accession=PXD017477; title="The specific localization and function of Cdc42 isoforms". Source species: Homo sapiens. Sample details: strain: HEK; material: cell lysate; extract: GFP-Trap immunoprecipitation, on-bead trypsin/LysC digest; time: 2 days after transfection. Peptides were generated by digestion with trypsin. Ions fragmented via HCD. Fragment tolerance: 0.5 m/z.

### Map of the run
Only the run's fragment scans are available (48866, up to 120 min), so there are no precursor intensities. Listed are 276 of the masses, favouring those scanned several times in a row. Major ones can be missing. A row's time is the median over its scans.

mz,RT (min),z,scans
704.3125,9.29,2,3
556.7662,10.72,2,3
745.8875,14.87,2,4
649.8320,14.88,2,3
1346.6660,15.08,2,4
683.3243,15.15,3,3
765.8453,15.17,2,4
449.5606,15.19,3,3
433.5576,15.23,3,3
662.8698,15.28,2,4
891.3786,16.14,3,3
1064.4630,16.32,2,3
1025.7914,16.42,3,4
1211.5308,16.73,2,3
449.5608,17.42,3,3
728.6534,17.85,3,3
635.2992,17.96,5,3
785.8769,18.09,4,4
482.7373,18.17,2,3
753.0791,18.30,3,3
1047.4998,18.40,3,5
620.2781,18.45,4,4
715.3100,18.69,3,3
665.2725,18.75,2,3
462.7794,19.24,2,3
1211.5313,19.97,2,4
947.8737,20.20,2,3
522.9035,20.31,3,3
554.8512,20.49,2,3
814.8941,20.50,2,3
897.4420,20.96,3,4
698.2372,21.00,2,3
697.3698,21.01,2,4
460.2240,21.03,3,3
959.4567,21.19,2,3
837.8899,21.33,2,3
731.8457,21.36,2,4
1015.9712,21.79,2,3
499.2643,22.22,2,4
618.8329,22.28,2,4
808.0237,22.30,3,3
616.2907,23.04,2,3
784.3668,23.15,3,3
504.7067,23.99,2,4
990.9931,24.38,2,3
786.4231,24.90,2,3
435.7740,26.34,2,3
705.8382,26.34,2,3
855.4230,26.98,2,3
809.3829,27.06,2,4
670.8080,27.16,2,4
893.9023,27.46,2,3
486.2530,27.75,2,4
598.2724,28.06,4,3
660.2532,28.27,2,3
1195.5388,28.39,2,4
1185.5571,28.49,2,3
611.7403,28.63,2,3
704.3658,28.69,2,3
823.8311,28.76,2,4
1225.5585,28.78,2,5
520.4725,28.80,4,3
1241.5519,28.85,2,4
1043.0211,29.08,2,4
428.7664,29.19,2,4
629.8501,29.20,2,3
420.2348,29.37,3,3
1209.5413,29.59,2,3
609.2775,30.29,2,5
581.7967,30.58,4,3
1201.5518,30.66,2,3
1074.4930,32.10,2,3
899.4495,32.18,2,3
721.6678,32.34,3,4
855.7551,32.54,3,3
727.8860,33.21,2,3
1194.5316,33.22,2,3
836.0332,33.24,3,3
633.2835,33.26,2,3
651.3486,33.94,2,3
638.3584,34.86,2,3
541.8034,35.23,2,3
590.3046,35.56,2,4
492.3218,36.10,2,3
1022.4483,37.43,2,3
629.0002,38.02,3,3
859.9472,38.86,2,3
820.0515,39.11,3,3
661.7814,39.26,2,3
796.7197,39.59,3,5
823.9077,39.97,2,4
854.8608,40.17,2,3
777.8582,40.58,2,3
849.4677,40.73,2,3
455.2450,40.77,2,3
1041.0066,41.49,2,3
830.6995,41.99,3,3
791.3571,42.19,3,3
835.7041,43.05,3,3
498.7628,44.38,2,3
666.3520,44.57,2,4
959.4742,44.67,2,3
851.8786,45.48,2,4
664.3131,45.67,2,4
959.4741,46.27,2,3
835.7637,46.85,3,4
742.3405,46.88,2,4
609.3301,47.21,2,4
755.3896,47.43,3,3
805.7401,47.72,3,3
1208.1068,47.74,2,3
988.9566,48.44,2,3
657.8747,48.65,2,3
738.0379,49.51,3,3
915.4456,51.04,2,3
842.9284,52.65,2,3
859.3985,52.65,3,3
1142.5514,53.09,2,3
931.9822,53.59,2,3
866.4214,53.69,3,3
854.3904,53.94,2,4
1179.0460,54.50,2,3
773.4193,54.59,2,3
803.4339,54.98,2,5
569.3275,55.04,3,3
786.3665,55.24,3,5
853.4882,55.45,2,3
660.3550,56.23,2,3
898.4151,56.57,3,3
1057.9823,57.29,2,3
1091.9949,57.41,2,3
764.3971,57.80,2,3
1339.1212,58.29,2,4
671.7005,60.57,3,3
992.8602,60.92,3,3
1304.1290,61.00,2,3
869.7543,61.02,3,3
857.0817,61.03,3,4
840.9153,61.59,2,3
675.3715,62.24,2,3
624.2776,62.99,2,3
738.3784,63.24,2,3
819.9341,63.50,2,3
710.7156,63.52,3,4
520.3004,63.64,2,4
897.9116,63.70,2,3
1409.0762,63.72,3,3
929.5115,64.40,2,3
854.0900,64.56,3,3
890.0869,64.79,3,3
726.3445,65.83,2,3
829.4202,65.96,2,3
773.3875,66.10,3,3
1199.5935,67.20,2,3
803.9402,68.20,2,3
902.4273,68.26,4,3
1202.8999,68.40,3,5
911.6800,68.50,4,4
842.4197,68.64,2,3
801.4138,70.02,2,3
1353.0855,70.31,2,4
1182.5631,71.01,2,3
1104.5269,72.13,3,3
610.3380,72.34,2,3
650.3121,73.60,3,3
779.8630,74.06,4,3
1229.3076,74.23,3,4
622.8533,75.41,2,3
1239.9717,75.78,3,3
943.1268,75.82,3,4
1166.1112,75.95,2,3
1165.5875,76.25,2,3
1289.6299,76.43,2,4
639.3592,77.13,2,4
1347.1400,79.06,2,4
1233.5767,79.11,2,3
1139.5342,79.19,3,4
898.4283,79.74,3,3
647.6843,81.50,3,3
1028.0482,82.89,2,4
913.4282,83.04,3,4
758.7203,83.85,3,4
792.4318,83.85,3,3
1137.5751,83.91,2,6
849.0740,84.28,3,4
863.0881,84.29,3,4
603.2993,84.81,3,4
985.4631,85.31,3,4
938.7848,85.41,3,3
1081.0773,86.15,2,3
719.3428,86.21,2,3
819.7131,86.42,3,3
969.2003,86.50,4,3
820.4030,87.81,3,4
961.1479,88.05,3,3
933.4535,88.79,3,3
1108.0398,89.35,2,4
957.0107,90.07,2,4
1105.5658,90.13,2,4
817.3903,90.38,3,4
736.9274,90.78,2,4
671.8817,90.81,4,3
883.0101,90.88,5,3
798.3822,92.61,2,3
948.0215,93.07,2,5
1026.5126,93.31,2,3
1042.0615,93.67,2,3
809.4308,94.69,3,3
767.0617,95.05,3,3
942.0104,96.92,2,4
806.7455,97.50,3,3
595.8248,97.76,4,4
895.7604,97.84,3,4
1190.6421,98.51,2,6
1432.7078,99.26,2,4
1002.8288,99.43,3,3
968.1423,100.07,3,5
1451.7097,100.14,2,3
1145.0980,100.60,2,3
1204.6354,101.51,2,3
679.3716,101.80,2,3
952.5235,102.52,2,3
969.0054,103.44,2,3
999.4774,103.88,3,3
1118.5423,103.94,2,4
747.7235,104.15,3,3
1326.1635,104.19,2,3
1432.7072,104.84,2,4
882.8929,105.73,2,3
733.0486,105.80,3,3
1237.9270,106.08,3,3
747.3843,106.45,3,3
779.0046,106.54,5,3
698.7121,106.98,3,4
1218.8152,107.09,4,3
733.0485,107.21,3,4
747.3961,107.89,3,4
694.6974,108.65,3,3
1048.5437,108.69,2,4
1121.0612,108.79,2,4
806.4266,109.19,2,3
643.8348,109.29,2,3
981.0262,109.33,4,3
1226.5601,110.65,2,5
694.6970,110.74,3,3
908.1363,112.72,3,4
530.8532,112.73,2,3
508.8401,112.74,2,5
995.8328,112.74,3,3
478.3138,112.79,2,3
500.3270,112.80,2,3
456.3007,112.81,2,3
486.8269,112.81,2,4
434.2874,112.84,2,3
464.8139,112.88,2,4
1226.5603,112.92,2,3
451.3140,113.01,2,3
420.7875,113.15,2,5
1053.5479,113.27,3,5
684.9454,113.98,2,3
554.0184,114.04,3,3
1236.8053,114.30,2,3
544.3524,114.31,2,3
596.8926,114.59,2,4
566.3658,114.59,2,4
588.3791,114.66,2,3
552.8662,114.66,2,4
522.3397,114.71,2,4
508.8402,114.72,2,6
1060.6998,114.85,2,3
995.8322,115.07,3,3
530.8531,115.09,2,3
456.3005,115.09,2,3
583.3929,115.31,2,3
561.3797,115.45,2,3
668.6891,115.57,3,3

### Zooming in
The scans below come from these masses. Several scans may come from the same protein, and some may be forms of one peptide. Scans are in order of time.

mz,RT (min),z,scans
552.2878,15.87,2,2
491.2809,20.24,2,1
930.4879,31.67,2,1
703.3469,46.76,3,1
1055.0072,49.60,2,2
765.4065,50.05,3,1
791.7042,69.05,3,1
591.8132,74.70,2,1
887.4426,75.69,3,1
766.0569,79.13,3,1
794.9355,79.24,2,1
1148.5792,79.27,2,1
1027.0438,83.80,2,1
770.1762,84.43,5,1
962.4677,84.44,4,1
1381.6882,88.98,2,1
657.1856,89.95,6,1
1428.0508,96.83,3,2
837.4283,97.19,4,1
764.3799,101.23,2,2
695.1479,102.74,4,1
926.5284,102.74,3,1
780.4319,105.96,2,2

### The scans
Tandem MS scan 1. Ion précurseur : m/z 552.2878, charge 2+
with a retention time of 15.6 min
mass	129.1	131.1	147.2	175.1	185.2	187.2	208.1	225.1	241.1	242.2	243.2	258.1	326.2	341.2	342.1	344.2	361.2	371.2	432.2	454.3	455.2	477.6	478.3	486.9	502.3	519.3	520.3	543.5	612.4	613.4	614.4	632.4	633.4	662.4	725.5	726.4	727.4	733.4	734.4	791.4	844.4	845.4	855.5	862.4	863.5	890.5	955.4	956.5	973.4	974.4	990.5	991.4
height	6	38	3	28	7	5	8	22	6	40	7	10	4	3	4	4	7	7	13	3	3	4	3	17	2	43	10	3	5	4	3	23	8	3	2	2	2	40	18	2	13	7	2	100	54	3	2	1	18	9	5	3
Interpreted peaks:
ion	m/z
y(1)+	175.1
y(3)+	361.2
y(4)+	432.2
y(5)+	519.3
y(6)+	632.4
y(7)+	733.4
y(8)+	862.4
y(9)+	990.5
b(2)+	242.2
b(3)+	371.2
y(3)-NH3+	344.2
y(8)-H2O+	844.4
y(9)-NH3+	973.4
y(9)-H2O++	486.9
b(2)-NH3+	225.1
b(4)-H2O+	454.3
b(7)-H2O+	725.5
y(5)+ iso1	520.3
y(6)+ iso1	633.4
y(7)+ iso1	734.4
y(8)+ iso1	863.5
y(9)-NH3+ iso1	974.4
y(9)+ iso1	991.4
Best hit: LQETLSAADR (confidence 99%)

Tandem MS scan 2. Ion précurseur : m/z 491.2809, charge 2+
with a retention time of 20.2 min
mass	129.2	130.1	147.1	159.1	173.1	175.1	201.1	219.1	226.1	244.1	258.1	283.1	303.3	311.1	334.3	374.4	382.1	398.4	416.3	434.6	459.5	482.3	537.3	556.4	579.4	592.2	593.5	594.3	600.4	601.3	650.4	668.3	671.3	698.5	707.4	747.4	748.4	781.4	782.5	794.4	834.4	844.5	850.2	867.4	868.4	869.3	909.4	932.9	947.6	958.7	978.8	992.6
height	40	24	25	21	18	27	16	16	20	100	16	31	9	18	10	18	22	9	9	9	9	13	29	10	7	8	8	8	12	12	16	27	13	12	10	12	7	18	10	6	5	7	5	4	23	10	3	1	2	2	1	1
Interpreted peaks:
ion	m/z
y(1)+	147.1
y(2)+	303.3
y(3)+	374.4
y(4)+	537.3
y(5)+	668.3
y(6)+	781.4
y(7)+	868.4
b(2)+	201.1
y(1)-H2O+	129.2
y(5)-H2O+	650.4
a(2)+	173.1
prec-H2O++	482.3
y(6)+ iso1	782.5
y(7)+ iso1	869.3
Best hit: LSLMYARK (confidence 99%)

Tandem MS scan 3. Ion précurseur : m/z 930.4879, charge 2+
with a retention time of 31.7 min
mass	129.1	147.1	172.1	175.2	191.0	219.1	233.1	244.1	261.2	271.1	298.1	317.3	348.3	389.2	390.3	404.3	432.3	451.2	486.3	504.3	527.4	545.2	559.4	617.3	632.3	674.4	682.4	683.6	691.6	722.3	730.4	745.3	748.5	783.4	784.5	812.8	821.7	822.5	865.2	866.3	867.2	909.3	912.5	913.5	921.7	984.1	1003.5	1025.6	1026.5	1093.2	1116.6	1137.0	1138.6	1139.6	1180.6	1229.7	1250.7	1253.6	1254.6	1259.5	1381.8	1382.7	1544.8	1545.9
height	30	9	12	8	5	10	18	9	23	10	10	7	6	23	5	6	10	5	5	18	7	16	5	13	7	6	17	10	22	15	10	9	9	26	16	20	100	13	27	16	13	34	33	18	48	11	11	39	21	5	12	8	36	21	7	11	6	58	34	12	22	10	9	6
Interpreted peaks:
ion	m/z
y(1)+	147.1
y(3)+	432.3
y(4)+	545.2
y(5)+	682.4
y(6)+	783.4
y(7)+	912.5
y(8)+	1025.6
y(9)+	1138.6
y(10)+	1253.6
y(11)+	1381.8
y(11)++	691.6
y(12)+	1544.8
y(13)++	821.7
y(14)++	865.2
b(2)+	219.1
b(6)+	722.3
y(1)-H2O+	129.1
y(4)-H2O+	527.4
y(8)-H2O++	504.3
b(3)-H2O+	298.1
a(2)+	191.0
a(4)+	451.2
prec-H2O++	921.7
y(6)+ iso1	784.5
y(7)+ iso1	913.5
y(8)+ iso1	1026.5
y(9)+ iso1	1139.6
y(10)+ iso1	1254.6
y(11)+ iso1	1382.7
y(12)+ iso1	1545.9
Best hit: MSPYKDILETHLREK (confidence 99%)

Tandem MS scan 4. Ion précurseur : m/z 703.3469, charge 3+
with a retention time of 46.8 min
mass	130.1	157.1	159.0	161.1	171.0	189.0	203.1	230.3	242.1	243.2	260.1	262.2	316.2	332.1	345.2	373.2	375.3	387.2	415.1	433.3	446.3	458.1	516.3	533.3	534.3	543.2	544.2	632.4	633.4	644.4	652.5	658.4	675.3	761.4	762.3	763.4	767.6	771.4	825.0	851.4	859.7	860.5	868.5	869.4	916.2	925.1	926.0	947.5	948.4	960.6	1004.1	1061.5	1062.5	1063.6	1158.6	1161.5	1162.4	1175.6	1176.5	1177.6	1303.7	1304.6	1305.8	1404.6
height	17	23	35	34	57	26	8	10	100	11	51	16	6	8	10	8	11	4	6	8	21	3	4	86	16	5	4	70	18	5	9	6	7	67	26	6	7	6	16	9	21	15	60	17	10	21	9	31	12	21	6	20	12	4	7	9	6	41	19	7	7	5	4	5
Interpreted peaks:
ion	m/z
y(2)+	262.2
y(3)+	375.3
y(4)+	446.3
y(5)+	533.3
y(6)+	632.4
y(7)+	761.4
y(8)+	947.5
y(9)+	1061.5
y(10)+	1175.6
y(11)+	1303.7
y(11)++	652.5
y(12)+	1404.6
y(13)++	767.6
y(14)++	825.0
y(15)++	868.5
y(16)++	925.1
y(17)++	960.6
y(18)++	1004.1
b(2)+	189.0
b(3)+	260.1
b(4)+	373.2
b(11)+	1161.5
y(1)-H2O+	157.1
y(5)-NH3+	516.3
y(10)-NH3+	1158.6
y(16)-H2O++	916.2
b(2)-H2O+	171.0
b(3)-H2O+	242.1
b(9)-H2O++	458.1
a(2)+	161.1
a(4)+	345.2
imm(W)	159.0
y(5)+ iso1	534.3
y(6)+ iso1	633.4
y(7)+ iso1	762.3
y(8)+ iso1	948.4
y(9)+ iso1	1062.5
b(11)+ iso1	1162.4
y(10)+ iso1	1176.5
y(11)+ iso1	1304.6
Best hit: TSALSDETKNNWEVSALSR (confidence 99%)

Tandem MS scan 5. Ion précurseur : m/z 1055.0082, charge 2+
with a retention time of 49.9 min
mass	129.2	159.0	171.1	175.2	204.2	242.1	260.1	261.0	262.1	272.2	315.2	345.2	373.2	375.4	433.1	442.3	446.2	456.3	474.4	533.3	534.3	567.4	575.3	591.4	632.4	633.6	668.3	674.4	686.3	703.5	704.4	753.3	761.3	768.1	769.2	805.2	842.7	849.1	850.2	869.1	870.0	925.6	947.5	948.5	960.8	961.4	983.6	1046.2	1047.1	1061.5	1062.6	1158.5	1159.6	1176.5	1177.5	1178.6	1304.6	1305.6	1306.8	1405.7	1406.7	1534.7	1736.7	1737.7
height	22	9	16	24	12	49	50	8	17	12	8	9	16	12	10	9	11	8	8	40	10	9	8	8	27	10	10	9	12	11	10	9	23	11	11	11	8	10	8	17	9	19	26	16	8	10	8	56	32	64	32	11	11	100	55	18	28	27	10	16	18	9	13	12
Interpreted peaks:
ion	m/z
y(1)+	175.2
y(2)+	262.1
y(3)+	375.4
y(4)+	446.2
y(5)+	533.3
y(6)+	632.4
y(7)+	761.3
y(8)+	947.5
y(9)+	1062.6
y(10)+	1176.5
y(11)+	1304.6
y(12)+	1405.7
y(12)++	703.5
y(13)+	1534.7
y(13)++	768.1
y(15)+	1736.7
y(15)++	869.1
y(16)++	925.6
y(17)++	961.4
b(3)+	260.1
b(4)+	373.2
b(6)+	575.3
b(8)+	805.2
y(10)-H2O+	1158.5
y(10)-NH3+	1159.6
b(2)-H2O+	171.1
b(3)-H2O+	242.1
b(5)-H2O+	442.3
b(7)-H2O+	686.3
a(4)+	345.2
prec-H2O++	1046.2
imm(W)	159.0
y(5)+ iso1	534.3
y(6)+ iso1	633.6
y(8)+ iso1	948.5
y(10)+ iso1	1177.5
y(11)+ iso1	1305.6
y(15)+ iso1	1737.7
Best hit: TSALSDETKNN[Deamidated]WEVSALSR (confidence 50%); TSALSDETKN[Deamidated]NWEVSALSR (confidence 45%)

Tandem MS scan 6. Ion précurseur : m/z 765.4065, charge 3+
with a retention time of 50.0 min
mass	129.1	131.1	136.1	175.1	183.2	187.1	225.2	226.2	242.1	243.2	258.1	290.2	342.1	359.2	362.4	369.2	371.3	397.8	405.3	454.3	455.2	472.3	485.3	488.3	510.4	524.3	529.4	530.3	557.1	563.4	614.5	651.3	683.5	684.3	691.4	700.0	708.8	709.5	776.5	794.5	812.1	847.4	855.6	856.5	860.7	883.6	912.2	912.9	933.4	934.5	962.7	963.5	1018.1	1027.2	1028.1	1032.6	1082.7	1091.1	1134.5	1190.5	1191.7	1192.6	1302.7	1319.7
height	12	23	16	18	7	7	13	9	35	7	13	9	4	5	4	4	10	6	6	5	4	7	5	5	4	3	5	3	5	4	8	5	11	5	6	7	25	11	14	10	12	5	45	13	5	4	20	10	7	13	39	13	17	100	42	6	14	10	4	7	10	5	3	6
Relative to scan 1, the neutral mass is about 1190.64 Da heavier. Shared peaks include scan 1's b(2)+, b(3)+ and y(1)+.
Interpreted peaks:
ion	m/z
y(1)+	175.1
y(4)+	529.4
y(6)++	362.4
y(7)+	794.5
y(7)++	397.8
y(13)++	683.5
y(16)++	812.1
y(17)++	855.6
y(18)++	912.2
y(19)++	962.7
y(20)++	1027.2
y(21)++	1091.1
b(2)+	242.1
b(3)+	371.3
b(4)+	472.3
b(18)++	883.6
y(10)-NH3+	1032.6
y(20)-H2O++	1018.1
b(2)-NH3+	225.2
b(12)-H2O++	614.5
y(15)++ or y(7)-H2O+	776.5
Best hit: LQETLSAADRCGAALAGHQLIR (confidence 90%)

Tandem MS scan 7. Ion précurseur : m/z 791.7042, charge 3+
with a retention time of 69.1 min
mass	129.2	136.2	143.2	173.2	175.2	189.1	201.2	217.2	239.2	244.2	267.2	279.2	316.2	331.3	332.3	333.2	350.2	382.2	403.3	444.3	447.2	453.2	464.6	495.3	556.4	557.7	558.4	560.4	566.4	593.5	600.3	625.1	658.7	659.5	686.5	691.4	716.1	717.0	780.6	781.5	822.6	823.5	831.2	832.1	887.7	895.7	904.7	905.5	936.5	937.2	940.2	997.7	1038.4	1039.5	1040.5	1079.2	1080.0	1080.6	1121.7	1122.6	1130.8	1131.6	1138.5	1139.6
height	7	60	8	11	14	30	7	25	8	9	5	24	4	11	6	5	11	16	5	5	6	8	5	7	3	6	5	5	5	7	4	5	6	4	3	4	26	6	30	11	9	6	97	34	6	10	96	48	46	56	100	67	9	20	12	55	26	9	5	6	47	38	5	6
Interpreted peaks:
ion	m/z
y(1)+	175.2
y(2)+	331.3
y(5)+	686.5
y(10)++	593.5
y(12)++	716.1
y(14)++	831.2
y(15)++	904.7
y(16)++	940.2
y(17)++	997.7
y(18)++	1079.2
y(19)++	1130.8
b(2)+	217.2
b(4)+	495.3
b(5)+	566.4
y(4)-NH3+	556.4
y(15)-H2O++	895.7
a(2)+	189.1
y(13)++ or b(14)++	780.6
b(9)-H2O+ or y(8)-H2O+	1039.5
imm(Y)	136.2
Best hit: LCYDAFTENMAGENQLLERR (confidence 90%)

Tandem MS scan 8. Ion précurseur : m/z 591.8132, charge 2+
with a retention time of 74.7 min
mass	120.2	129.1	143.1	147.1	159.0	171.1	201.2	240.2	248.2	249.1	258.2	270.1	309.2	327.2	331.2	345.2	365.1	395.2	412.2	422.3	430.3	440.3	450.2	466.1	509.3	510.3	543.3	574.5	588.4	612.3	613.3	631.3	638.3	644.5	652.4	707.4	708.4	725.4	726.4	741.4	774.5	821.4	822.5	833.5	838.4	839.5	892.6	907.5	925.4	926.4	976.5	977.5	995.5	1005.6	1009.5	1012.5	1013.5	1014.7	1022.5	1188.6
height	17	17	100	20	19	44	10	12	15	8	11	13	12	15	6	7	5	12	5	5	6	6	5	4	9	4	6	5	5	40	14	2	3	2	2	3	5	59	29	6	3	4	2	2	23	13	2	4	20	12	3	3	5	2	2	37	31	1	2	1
Interpreted peaks:
ion	m/z
y(1)+	147.1
y(2)+	248.2
y(3)+	395.2
y(4)+	509.3
y(5)+	612.3
y(6)+	725.4
y(7)+	838.4
y(8)+	925.4
y(9)+	1012.5
b(2)+	171.1
b(3)+	258.2
b(4)+	345.2
y(1)-H2O+	129.1
y(6)-H2O+	707.4
y(6)-NH3+	708.4
y(7)-NH3+	821.4
y(9)-NH3+	995.5
b(3)-H2O+	240.2
b(4)-H2O+	327.2
b(5)-H2O+	440.3
a(2)+	143.1
a(5)+	430.3
a(6)+	543.3
imm(F)	120.2
y(4)+ iso1	510.3
y(5)+ iso1	613.3
y(6)+ iso1	726.4
y(7)-NH3+ iso1	822.5
y(7)+ iso1	839.5
y(8)+ iso1	926.4
Best hit: GLSSLLCNFTK (confidence 90%)

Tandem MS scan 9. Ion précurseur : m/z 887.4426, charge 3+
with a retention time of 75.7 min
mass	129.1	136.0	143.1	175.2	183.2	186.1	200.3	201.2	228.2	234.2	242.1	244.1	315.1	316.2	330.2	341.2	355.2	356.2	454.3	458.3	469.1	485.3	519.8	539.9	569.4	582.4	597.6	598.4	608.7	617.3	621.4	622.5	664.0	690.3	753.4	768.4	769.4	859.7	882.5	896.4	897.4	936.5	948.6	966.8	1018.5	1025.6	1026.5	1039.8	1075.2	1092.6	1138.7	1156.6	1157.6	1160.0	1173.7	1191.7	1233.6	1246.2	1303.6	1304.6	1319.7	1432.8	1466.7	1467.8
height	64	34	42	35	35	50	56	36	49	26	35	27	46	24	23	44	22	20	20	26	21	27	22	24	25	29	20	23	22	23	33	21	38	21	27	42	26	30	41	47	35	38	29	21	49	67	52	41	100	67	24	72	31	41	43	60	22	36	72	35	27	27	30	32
Interpreted peaks:
ion	m/z
y(1)+	175.2
y(4)+	458.3
y(5)+	621.4
y(6)+	768.4
y(7)+	896.4
y(8)+	1025.6
y(9)+	1156.6
y(10)+	1303.6
y(11)+	1466.7
y(16)++	1039.8
y(18)++	1173.7
b(2)+	186.1
b(3)+	315.1
b(10)++	597.6
imm(Y)	136.0
y(6)+ iso1	769.4
y(7)+ iso1	897.4
y(8)+ iso1	1026.5
y(9)+ iso1	1157.6
y(10)+ iso1	1304.6
y(11)+ iso1	1467.8
Best hit: NAEMHKNKLQYFMEQFYGIIR (confidence 99%)

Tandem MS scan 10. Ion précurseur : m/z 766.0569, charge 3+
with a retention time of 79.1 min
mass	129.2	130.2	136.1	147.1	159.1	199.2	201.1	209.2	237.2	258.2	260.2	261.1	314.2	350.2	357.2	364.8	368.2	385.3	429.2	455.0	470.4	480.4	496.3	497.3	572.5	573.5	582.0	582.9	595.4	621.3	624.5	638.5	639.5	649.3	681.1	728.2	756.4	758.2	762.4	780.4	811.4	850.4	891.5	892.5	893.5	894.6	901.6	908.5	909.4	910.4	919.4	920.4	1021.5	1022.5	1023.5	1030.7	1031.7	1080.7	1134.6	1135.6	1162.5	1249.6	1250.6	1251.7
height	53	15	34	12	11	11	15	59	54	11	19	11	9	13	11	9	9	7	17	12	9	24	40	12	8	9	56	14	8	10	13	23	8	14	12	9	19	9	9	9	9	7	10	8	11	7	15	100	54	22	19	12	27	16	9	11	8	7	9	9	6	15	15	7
Interpreted peaks:
ion	m/z
y(1)+	147.1
y(2)+	260.2
y(4)+	480.4
y(5)+	595.4
y(7)+	811.4
y(8)+	908.5
y(8)++	455.0
y(9)+	1021.5
y(10)+	1134.6
y(11)+	1249.6
y(17)++	1030.7
b(2)+	237.2
b(3)+	368.2
b(4)+	496.3
b(6)+	756.4
b(7)+	919.4
b(9)+	1162.5
b(9)++	582.0
b(10)++	638.5
y(1)-H2O+	129.2
b(3)-H2O+	350.2
a(2)+	209.2
y(8)-NH3+ or a(7)+	891.5
imm(Y)	136.1
b(4)+ iso1	497.3
y(8)+ iso1	909.4
b(7)+ iso1	920.4
y(9)+ iso1	1022.5
Best hit: HVMQPYYKDILPCLDGYLK (confidence 90%)

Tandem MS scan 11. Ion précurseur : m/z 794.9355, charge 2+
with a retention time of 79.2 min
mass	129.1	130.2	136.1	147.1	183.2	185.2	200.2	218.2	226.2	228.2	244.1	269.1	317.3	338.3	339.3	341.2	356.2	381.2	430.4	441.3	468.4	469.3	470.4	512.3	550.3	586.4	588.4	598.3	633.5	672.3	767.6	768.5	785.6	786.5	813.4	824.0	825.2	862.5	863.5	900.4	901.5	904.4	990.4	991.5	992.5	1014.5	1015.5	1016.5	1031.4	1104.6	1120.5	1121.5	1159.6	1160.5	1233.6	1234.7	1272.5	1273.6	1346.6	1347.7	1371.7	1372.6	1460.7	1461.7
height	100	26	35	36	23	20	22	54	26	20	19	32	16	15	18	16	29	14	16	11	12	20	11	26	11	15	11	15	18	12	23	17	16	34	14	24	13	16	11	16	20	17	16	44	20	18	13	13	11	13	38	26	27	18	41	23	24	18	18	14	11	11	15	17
Interpreted peaks:
ion	m/z
y(1)+	147.1
y(2)+	218.2
y(3)+	317.3
y(4)+	430.4
y(8)+	862.5
y(9)+	991.5
y(10)+	1120.5
y(11)+	1233.6
y(12)+	1346.6
y(13)+	1460.7
b(3)+	356.2
b(4)+	469.3
b(5)+	598.3
b(10)+	1159.6
b(11)+	1272.5
b(12)+	1371.7
y(1)-H2O+	129.1
y(2)-H2O+	200.2
b(3)-H2O+	338.3
b(3)-NH3+	339.3
a(4)+	441.3
y(8)+ iso1	863.5
y(9)+ iso1	992.5
y(10)+ iso1	1121.5
b(10)+ iso1	1160.5
y(11)+ iso1	1234.7
b(11)+ iso1	1273.6
y(12)+ iso1	1347.7
b(12)+ iso1	1372.6
Best hit: KNILEESLCELVAK (confidence 90%)

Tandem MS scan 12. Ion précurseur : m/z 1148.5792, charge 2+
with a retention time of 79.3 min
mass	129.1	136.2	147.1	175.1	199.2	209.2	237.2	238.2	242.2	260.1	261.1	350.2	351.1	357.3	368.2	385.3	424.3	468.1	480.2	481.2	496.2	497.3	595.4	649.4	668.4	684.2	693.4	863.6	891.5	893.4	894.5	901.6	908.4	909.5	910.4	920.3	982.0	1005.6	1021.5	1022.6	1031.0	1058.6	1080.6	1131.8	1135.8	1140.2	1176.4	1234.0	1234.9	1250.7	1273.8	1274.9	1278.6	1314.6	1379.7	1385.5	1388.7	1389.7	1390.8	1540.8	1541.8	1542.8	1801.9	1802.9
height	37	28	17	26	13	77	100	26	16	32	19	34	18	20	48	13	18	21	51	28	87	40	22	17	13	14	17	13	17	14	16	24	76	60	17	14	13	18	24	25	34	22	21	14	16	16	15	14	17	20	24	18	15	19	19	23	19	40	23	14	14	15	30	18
Same neutral mass as scan 10, at another charge and at about the same time. Shared peaks include scan 10's b(4)+, y(1)+, y(2)+, y(4)+, y(5)+, y(8)+, y(9)+ and y(17)++.
Interpreted peaks:
ion	m/z
y(1)+	147.1
y(2)+	260.1
y(4)+	480.2
y(5)+	595.4
y(8)+	908.4
y(9)+	1021.5
y(13)+	1540.8
y(17)++	1031.0
b(2)+	237.2
b(3)+	368.2
b(4)+	496.2
b(11)+	1388.7
y(1)-H2O+	129.1
y(2)-H2O+	242.2
b(3)-H2O+	350.2
a(2)+	209.2
a(7)+ or y(8)-NH3+	891.5
imm(Y)	136.2
b(4)+ iso1	497.3
y(13)+ iso1	1541.8
Best hit: HVMQPYYKDILPCLDGYLK (confidence 90%)

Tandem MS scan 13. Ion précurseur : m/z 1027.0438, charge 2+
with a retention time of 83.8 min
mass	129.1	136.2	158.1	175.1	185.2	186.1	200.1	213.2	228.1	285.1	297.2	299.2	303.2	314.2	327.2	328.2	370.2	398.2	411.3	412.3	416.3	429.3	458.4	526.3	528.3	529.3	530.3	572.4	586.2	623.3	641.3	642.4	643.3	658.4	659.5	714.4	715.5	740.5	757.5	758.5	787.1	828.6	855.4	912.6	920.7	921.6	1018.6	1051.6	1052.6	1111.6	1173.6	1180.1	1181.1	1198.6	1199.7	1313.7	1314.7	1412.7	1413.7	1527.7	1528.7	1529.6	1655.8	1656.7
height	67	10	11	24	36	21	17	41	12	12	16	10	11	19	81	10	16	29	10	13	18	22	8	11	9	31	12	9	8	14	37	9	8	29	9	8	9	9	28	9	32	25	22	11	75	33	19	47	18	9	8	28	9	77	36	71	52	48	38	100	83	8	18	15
Interpreted peaks:
ion	m/z
y(1)+	175.1
y(2)+	303.2
y(3)+	416.3
y(4)+	529.3
y(5)+	658.4
y(6)+	757.5
y(7)+	920.7
y(8)+	1051.6
y(9)+	1198.6
y(10)+	1313.7
y(11)+	1412.7
y(12)+	1527.7
y(13)+	1655.8
y(13)++	828.6
b(2)+	213.2
b(3)+	327.2
b(4)+	398.2
b(5)+	526.3
b(6)+	641.3
b(7)+	740.5
b(8)+	855.4
y(1)-NH3+	158.1
y(2)-H2O+	285.1
b(6)-H2O+	623.3
a(2)+	185.2
a(3)+	299.2
a(4)+	370.2
imm(Y)	136.2
y(4)+ iso1	530.3
b(6)+ iso1	642.4
y(5)+ iso1	659.5
y(6)+ iso1	758.5
y(7)+ iso1	921.6
y(8)+ iso1	1052.6
y(9)+ iso1	1199.7
y(10)+ iso1	1314.7
y(11)+ iso1	1413.7
y(12)+ iso1	1528.7
y(13)+ iso1	1656.7
Best hit: VINAKDVDFMYVELIQR (confidence 99%)

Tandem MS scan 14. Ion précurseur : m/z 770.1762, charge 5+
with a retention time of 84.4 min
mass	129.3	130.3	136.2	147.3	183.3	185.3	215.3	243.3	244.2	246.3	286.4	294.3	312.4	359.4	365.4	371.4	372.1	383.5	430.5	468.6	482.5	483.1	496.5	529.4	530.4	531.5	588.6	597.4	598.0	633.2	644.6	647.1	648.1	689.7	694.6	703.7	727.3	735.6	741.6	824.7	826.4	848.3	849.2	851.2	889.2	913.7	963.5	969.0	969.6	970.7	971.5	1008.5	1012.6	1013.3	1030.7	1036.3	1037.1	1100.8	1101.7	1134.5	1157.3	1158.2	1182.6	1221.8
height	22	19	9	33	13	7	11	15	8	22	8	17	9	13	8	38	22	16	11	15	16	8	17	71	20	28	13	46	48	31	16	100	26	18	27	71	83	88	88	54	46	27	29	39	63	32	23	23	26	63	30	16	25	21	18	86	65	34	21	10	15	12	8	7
Interpreted peaks:
ion	m/z
y(1)+	147.3
y(2)+	246.3
y(3)+	359.4
y(4)+	430.5
y(5)+	531.5
y(6)+	644.6
y(7)+	741.6
y(7)++	371.4
y(17)++	970.7
y(18)++	1036.3
y(19)++	1100.8
y(20)++	1157.3
y(21)++	1221.8
b(4)+	529.4
b(6)+	727.3
b(7)+	826.4
b(8)+	963.5
b(8)++	482.5
b(10)++	597.4
b(11)++	647.1
b(12)++	703.7
b(14)++	824.7
b(15)++	889.2
y(1)-H2O+	129.3
y(11)++ or b(10)-H2O++	588.6
b(4)+ iso1	530.4
Best hit: EQRDPTVHDDVLELEMDELNRHECMAPLTALVK (confidence 90%)

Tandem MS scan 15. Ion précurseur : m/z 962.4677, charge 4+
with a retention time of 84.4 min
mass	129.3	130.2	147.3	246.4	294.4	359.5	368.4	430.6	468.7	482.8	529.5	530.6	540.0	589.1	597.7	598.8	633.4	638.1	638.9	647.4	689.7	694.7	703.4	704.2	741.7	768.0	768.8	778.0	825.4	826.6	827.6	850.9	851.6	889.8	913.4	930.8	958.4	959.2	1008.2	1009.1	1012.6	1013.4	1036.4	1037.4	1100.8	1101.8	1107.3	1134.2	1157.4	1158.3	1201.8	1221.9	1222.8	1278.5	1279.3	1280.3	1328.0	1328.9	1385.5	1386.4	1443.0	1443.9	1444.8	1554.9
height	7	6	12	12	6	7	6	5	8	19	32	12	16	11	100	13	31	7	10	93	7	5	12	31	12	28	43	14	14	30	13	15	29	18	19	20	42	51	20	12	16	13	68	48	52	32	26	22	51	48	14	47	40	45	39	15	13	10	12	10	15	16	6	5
The same neutral mass as scan 14, at another charge and at about the same time. Shared peaks include scan 14's y(1)+, y(2)+, y(3)+, y(4)+, y(7)+, y(19)++, y(20)++ and y(21)++.
Interpreted peaks:
ion	m/z
y(1)+	147.3
y(2)+	246.4
y(3)+	359.5
y(4)+	430.6
y(7)+	741.7
y(16)++	913.4
y(19)++	1100.8
y(20)++	1157.4
y(21)++	1221.9
y(22)++	1278.5
y(24)++	1385.5
y(25)++	1443.0
y(26)+++	1008.2
b(7)+	826.6
b(9)++	540.0
b(10)++	597.7
b(12)++	703.4
b(13)++	768.0
y(1)-H2O+	129.3
b(24)-H2O++	1443.9
y(18)++ or b(26)+++	1036.4
y(23)++ or b(22)-H2O++	1328.0
b(7)+ iso1	827.6
Best hit: EQRDPTVHDDVLELEMDELNRHECMAPLTALVK (confidence 90%)

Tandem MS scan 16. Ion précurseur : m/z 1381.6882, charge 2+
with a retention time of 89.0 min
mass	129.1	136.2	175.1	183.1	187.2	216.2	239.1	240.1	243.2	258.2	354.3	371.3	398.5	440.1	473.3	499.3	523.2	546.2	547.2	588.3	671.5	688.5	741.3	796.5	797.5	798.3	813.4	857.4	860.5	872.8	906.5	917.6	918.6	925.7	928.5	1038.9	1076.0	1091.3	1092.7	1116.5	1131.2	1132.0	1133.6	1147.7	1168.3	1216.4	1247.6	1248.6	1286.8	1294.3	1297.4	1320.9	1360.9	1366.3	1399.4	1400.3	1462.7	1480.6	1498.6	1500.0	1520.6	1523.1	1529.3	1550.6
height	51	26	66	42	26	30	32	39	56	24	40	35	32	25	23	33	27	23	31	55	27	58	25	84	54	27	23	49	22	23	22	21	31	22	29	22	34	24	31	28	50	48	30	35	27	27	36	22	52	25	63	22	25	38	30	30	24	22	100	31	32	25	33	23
Interpreted peaks:
ion	m/z
y(1)+	175.1
y(5)+	588.3
y(8)+	857.4
y(10)+	1133.6
y(11)+	1247.6
y(14)+	1520.6
b(2)+	258.2
b(3)+	371.3
b(6)+	671.5
y(10)-NH3+	1116.5
b(2)-H2O+	240.1
b(3)-NH3+	354.3
b(7)-NH3+	741.3
imm(Y)	136.2
y(11)+ iso1	1248.6
Best hit: EKITAQSIEELCAVNLYGPDAQVDR (confidence 90%)

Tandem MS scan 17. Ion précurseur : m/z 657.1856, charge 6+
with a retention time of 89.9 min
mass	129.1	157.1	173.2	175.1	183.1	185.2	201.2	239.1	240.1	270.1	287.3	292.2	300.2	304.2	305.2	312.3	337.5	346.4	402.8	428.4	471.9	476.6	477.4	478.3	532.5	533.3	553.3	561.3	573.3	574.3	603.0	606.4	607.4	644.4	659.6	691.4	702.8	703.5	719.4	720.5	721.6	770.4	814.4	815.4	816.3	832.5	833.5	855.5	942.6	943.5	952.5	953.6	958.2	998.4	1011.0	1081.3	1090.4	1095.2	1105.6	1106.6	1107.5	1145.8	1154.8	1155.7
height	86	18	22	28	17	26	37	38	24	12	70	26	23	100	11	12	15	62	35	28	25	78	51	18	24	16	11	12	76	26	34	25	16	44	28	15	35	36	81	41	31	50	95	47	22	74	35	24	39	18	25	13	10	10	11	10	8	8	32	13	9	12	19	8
Interpreted peaks:
ion	m/z
y(1)+	175.1
y(2)+	304.2
y(5)+	573.3
y(5)++	287.3
y(6)+	644.4
y(8)+	814.4
y(9)+	942.6
y(9)++	471.9
y(10)+	1105.6
y(10)++	553.3
y(11)++	603.0
y(12)++	659.6
b(2)+	129.1
b(6)+	606.4
b(7)+	719.4
b(8)+	832.5
b(19)++	1011.0
b(21)++	1090.4
b(22)++	1154.8
b(22)+++	770.4
y(1)-H2O+	157.1
b(18)-H2O++	952.5
b(21)-H2O++	1081.3
b(22)-H2O++	1145.8
a(7)+	691.4
y(5)+ iso1	574.3
b(7)+ iso1	720.5
y(8)+ iso1	815.4
b(8)+ iso1	833.5
y(9)+ iso1	943.5
y(10)+ iso1	1106.6
Best hit: AGLLHNILPSQSTDLHHSVGTELLSLVYKGIAPGDER (confidence 99%)

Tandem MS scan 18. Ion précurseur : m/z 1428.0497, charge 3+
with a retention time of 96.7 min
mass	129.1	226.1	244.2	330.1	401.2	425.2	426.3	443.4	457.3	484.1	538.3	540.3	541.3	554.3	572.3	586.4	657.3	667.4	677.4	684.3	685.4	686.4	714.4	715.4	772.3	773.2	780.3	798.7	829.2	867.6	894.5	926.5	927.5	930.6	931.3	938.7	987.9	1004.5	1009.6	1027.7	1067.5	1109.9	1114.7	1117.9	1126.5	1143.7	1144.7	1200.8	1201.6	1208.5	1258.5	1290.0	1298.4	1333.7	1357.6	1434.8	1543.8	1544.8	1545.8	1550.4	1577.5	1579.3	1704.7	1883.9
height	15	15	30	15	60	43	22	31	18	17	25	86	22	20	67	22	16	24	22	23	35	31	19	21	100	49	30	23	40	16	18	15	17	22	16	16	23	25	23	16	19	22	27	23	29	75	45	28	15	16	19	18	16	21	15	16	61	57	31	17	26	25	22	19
Interpreted peaks:
ion	m/z
y(2)+	244.2
y(4)+	443.4
y(5)+	540.3
y(6)+	677.4
y(11)+	1143.7
y(11)++	572.3
y(12)+	1258.5
y(15)+	1543.8
y(16)++	829.2
y(17)++	894.5
y(18)++	987.9
y(26)++	1357.6
y(29)++	1550.4
b(6)+	685.4
b(7)+	798.7
b(8)+	926.5
b(9)+	1027.7
b(10)+	1126.5
y(1)-H2O+	129.1
y(2)-H2O+	226.1
b(5)-H2O+	538.3
b(6)-H2O+	667.4
b(9)-H2O+	1009.6
y(4)-H2O+ or b(4)-H2O+	425.2
y(7)-H2O+ or y(15)++	772.3
y(5)+ iso1	541.3
y(11)+ iso1	1144.7
y(15)+ iso1	1544.8
Best hit: LDLTLEIQTVGEQENGDEAPGVWMIPTSDPAANLHPAKPK (confidence 90%)

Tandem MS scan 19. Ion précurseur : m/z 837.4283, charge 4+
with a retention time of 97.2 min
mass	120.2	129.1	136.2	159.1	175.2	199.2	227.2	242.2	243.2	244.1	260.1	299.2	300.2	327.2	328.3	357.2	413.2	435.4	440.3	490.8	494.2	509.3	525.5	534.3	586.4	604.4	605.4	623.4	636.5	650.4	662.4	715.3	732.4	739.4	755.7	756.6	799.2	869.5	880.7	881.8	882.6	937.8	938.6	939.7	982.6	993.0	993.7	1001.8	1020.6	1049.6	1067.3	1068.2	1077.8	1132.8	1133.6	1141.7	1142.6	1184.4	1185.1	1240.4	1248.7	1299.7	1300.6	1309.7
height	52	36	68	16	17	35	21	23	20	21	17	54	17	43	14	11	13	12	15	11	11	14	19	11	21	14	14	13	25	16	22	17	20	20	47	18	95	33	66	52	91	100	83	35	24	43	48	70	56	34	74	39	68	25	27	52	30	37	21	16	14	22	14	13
Interpreted peaks:
ion	m/z
y(5)+	604.4
y(6)+	732.4
y(7)+	869.5
y(7)++	435.4
y(8)+	982.6
y(11)+	1309.7
y(13)++	755.7
y(14)++	799.2
y(15)++	880.7
y(16)++	937.8
y(17)++	1001.8
y(18)++	1067.3
y(20)++	1184.4
b(2)+	327.2
b(3)+	440.3
b(6)+	739.4
y(1)-H2O+	129.1
y(5)-H2O+	586.4
y(6)-NH3+	715.3
b(9)-H2O+	1049.6
a(2)+	299.2
imm(F)	120.2
imm(Y)	136.2
Best hit: YYIQNGIQSFMQNYSSIDVLLHQSRLTK (confidence 99%)

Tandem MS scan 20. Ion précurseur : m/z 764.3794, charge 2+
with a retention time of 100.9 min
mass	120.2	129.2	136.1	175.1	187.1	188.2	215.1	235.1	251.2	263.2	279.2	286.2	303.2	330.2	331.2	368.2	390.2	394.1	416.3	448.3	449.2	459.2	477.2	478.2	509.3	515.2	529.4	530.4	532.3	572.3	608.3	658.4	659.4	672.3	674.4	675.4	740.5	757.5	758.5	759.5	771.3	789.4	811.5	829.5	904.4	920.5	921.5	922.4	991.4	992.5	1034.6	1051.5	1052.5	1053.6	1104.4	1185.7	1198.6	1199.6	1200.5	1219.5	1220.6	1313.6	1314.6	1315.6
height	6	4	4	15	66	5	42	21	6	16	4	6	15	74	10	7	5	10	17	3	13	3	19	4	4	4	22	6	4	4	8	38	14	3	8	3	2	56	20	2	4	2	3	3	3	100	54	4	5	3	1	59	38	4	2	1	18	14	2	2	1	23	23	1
Relative to scan 13, this peptide measures about 525.33 Da lighter. Shared peaks include that scan's y(3)+, y(4)+, y(5)+, y(6)+, y(7)+, y(8)+, y(9)+ and y(10)+. Moved by the same mass: that scan's b(7)+ to 215.1 (b(2)+ here), b(8)+ to 330.2 (b(3)+ here).
Interpreted peaks:
ion	m/z
y(1)+	175.1
y(2)+	303.2
y(3)+	416.3
y(4)+	529.4
y(5)+	658.4
y(6)+	757.5
y(7)+	920.5
y(8)+	1051.5
y(9)+	1198.6
y(10)+	1313.6
b(2)+	215.1
b(3)+	330.2
b(4)+	477.2
b(5)+	608.3
b(6)+	771.3
y(2)-NH3+	286.2
y(6)-NH3+	740.5
y(8)-NH3+	1034.6
b(4)-H2O+	459.2
a(2)+	187.1
a(4)+	449.2
imm(F)	120.2
imm(Y)	136.1
b(4)+ iso1	478.2
y(4)+ iso1	530.4
y(5)+ iso1	659.4
y(6)+ iso1	758.5
y(7)+ iso1	921.5
y(8)+ iso1	1052.5
y(9)+ iso1	1199.6
y(10)+ iso1	1314.6
Best hit: DVDFMYVELIQR (confidence 99%)

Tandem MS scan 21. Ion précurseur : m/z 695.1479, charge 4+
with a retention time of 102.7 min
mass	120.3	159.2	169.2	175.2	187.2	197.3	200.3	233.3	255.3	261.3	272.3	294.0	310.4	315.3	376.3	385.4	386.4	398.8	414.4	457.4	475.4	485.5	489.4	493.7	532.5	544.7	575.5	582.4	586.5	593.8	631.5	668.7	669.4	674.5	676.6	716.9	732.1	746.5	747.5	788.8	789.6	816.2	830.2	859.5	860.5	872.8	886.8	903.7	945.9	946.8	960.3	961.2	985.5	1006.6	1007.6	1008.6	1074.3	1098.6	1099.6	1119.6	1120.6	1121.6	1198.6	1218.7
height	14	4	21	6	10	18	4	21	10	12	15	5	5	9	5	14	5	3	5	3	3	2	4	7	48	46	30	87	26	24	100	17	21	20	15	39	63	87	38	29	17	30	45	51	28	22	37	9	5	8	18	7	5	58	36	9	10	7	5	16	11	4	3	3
Interpreted peaks:
ion	m/z
y(1)+	175.2
y(2)+	272.3
y(3)+	385.4
y(4)+	532.5
y(5)+	631.5
y(6)+	746.5
y(7)+	859.5
y(8)+	1006.6
y(9)+	1119.6
y(10)+	1218.7
b(5)+	575.5
b(6)+	674.5
b(12)++	732.1
b(14)++	830.2
b(15)++	886.8
b(16)++	960.3
b(18)++	1074.3
b(18)+++	716.9
y(2)-NH3+	255.3
imm(F)	120.3
y(6)+ iso1	747.5
y(7)+ iso1	860.5
y(8)+ iso1	1007.6
y(9)+ iso1	1120.6
Best hit: RLSFAVPFREMKPVIFLDVFLPR (confidence 99%)

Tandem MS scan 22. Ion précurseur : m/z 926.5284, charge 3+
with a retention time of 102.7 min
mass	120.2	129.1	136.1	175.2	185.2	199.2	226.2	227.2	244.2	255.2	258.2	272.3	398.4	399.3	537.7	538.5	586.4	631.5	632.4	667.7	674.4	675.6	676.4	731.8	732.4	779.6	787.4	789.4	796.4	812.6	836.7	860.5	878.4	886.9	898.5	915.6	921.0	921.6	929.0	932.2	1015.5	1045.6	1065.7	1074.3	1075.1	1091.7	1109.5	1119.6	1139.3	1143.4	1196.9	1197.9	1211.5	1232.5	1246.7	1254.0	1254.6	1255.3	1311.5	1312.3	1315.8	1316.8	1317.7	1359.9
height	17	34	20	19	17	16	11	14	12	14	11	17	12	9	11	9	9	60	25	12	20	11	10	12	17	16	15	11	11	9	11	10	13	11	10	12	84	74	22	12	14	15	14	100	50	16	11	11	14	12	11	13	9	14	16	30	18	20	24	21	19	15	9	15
Same neutral mass as scan 21, at another charge and at about the same time. Recurring here: scan 21's b(6)+, b(15)++, b(18)++, y(1)+, y(2)+, y(5)+ and y(9)+.
Interpreted peaks:
ion	m/z
y(1)+	175.2
y(2)+	272.3
y(5)+	631.5
y(9)+	1119.6
y(11)+	1315.8
y(20)++	1211.5
y(21)++	1254.6
y(22)++	1311.5
b(6)+	674.4
b(15)++	886.9
b(18)++	1074.3
b(21)++	1254.0
y(2)-NH3+	255.2
a(1)+	129.1
prec-H2O+++	921.0
imm(F)	120.2
y(5)+ iso1	632.4
y(11)+ iso1	1316.8
Best hit: RLSFAVPFREMKPVIFLDVFLPR (confidence 99%)

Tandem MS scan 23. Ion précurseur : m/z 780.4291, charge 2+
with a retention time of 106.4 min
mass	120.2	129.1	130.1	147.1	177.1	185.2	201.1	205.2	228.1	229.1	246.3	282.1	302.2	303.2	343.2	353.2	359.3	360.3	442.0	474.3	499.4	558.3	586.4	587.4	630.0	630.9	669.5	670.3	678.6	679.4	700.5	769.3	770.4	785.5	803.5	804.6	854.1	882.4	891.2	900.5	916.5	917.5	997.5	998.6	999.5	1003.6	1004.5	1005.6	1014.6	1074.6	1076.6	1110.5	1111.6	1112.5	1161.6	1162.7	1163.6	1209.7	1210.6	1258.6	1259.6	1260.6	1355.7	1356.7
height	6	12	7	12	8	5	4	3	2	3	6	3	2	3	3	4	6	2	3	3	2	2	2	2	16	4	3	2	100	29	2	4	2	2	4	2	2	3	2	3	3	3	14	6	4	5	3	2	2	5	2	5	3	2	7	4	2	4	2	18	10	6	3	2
Interpreted peaks:
ion	m/z
y(1)+	147.1
y(2)+	246.3
y(3)+	359.3
y(4)+	474.3
y(5)+	587.4
y(6)+	700.5
y(7)+	803.5
y(8)+	916.5
y(9)+	1003.6
y(10)+	1074.6
y(11)+	1161.6
y(12)+	1258.6
y(12)++	630.0
y(13)+	1355.7
y(13)++	678.6
b(2)+	205.2
b(3)+	302.2
y(1)-H2O+	129.1
y(2)-H2O+	228.1
y(2)-NH3+	229.1
y(7)-H2O+	785.5
a(2)+	177.1
imm(F)	120.2
y(7)+ iso1	804.6
y(9)+ iso1	1004.5
y(11)+ iso1	1162.7
y(12)+ iso1	1259.6
y(13)+ iso1	1356.7
Best hit: GFPPSASLCLLDLVK (confidence 90%)

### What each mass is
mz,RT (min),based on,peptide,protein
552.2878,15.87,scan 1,LQETLSAADR,PRKDC
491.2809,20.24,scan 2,LSLMYARK,PRKDC
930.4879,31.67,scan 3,MSPYKDILETHLREK,PRKDC
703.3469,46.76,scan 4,TSALSDETKNNWEVSALSR,PRKDC
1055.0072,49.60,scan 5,TSALSDETKNN[Deamidated]WEVSALSR (site uncertain),PRKDC
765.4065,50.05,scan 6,LQETLSAADRCGAALAGHQLIR,PRKDC
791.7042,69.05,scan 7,LCYDAFTENMAGENQLLERR,PRKDC
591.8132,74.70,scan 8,GLSSLLCNFTK,PRKDC
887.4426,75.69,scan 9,NAEMHKNKLQYFMEQFYGIIR,PRKDC
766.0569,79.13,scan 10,HVMQPYYKDILPCLDGYLK,PRKDC
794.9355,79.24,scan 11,KNILEESLCELVAK,PRKDC
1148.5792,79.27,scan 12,HVMQPYYKDILPCLDGYLK,PRKDC
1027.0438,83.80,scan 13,VINAKDVDFMYVELIQR,PRKDC
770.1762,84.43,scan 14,EQRDPTVHDDVLELEMDELNRHECMAPLTALVK,PRKDC
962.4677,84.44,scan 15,EQRDPTVHDDVLELEMDELNRHECMAPLTALVK,PRKDC
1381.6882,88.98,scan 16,EKITAQSIEELCAVNLYGPDAQVDR,PRKDC
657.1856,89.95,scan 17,AGLLHNILPSQSTDLHHSVGTELLSLVYKGIAPGDER,PRKDC
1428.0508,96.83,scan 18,LDLTLEIQTVGEQENGDEAPGVWMIPTSDPAANLHPAKPK,PRKDC
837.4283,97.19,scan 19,YYIQNGIQSFMQNYSSIDVLLHQSRLTK,PRKDC
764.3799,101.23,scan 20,DVDFMYVELIQR,PRKDC
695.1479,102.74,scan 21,RLSFAVPFREMKPVIFLDVFLPR,PRKDC
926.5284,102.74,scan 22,RLSFAVPFREMKPVIFLDVFLPR,PRKDC
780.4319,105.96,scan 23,GFPPSASLCLLDLVK,PRKDC

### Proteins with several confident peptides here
- Scans 1, 2, 3, 4, 5, 6, 7, 8, 9, 10, 11, 12, 13, 14, 15, 16, 17, 18, 19, 20, 21, 22 and 23: 19 peptides of DNA-dependent protein kinase catalytic subunit (PRKDC, P78527). These scans cover residues 15-36, 226-236, 330-350, 375-391, 579-618, 783-820, 891-913, 1156-1170, 1408-1445, 1461-1497, 1918-1937, 2070-2102, 2334-2347, 2739-2746 and 3101-3128 of its 4128 residues.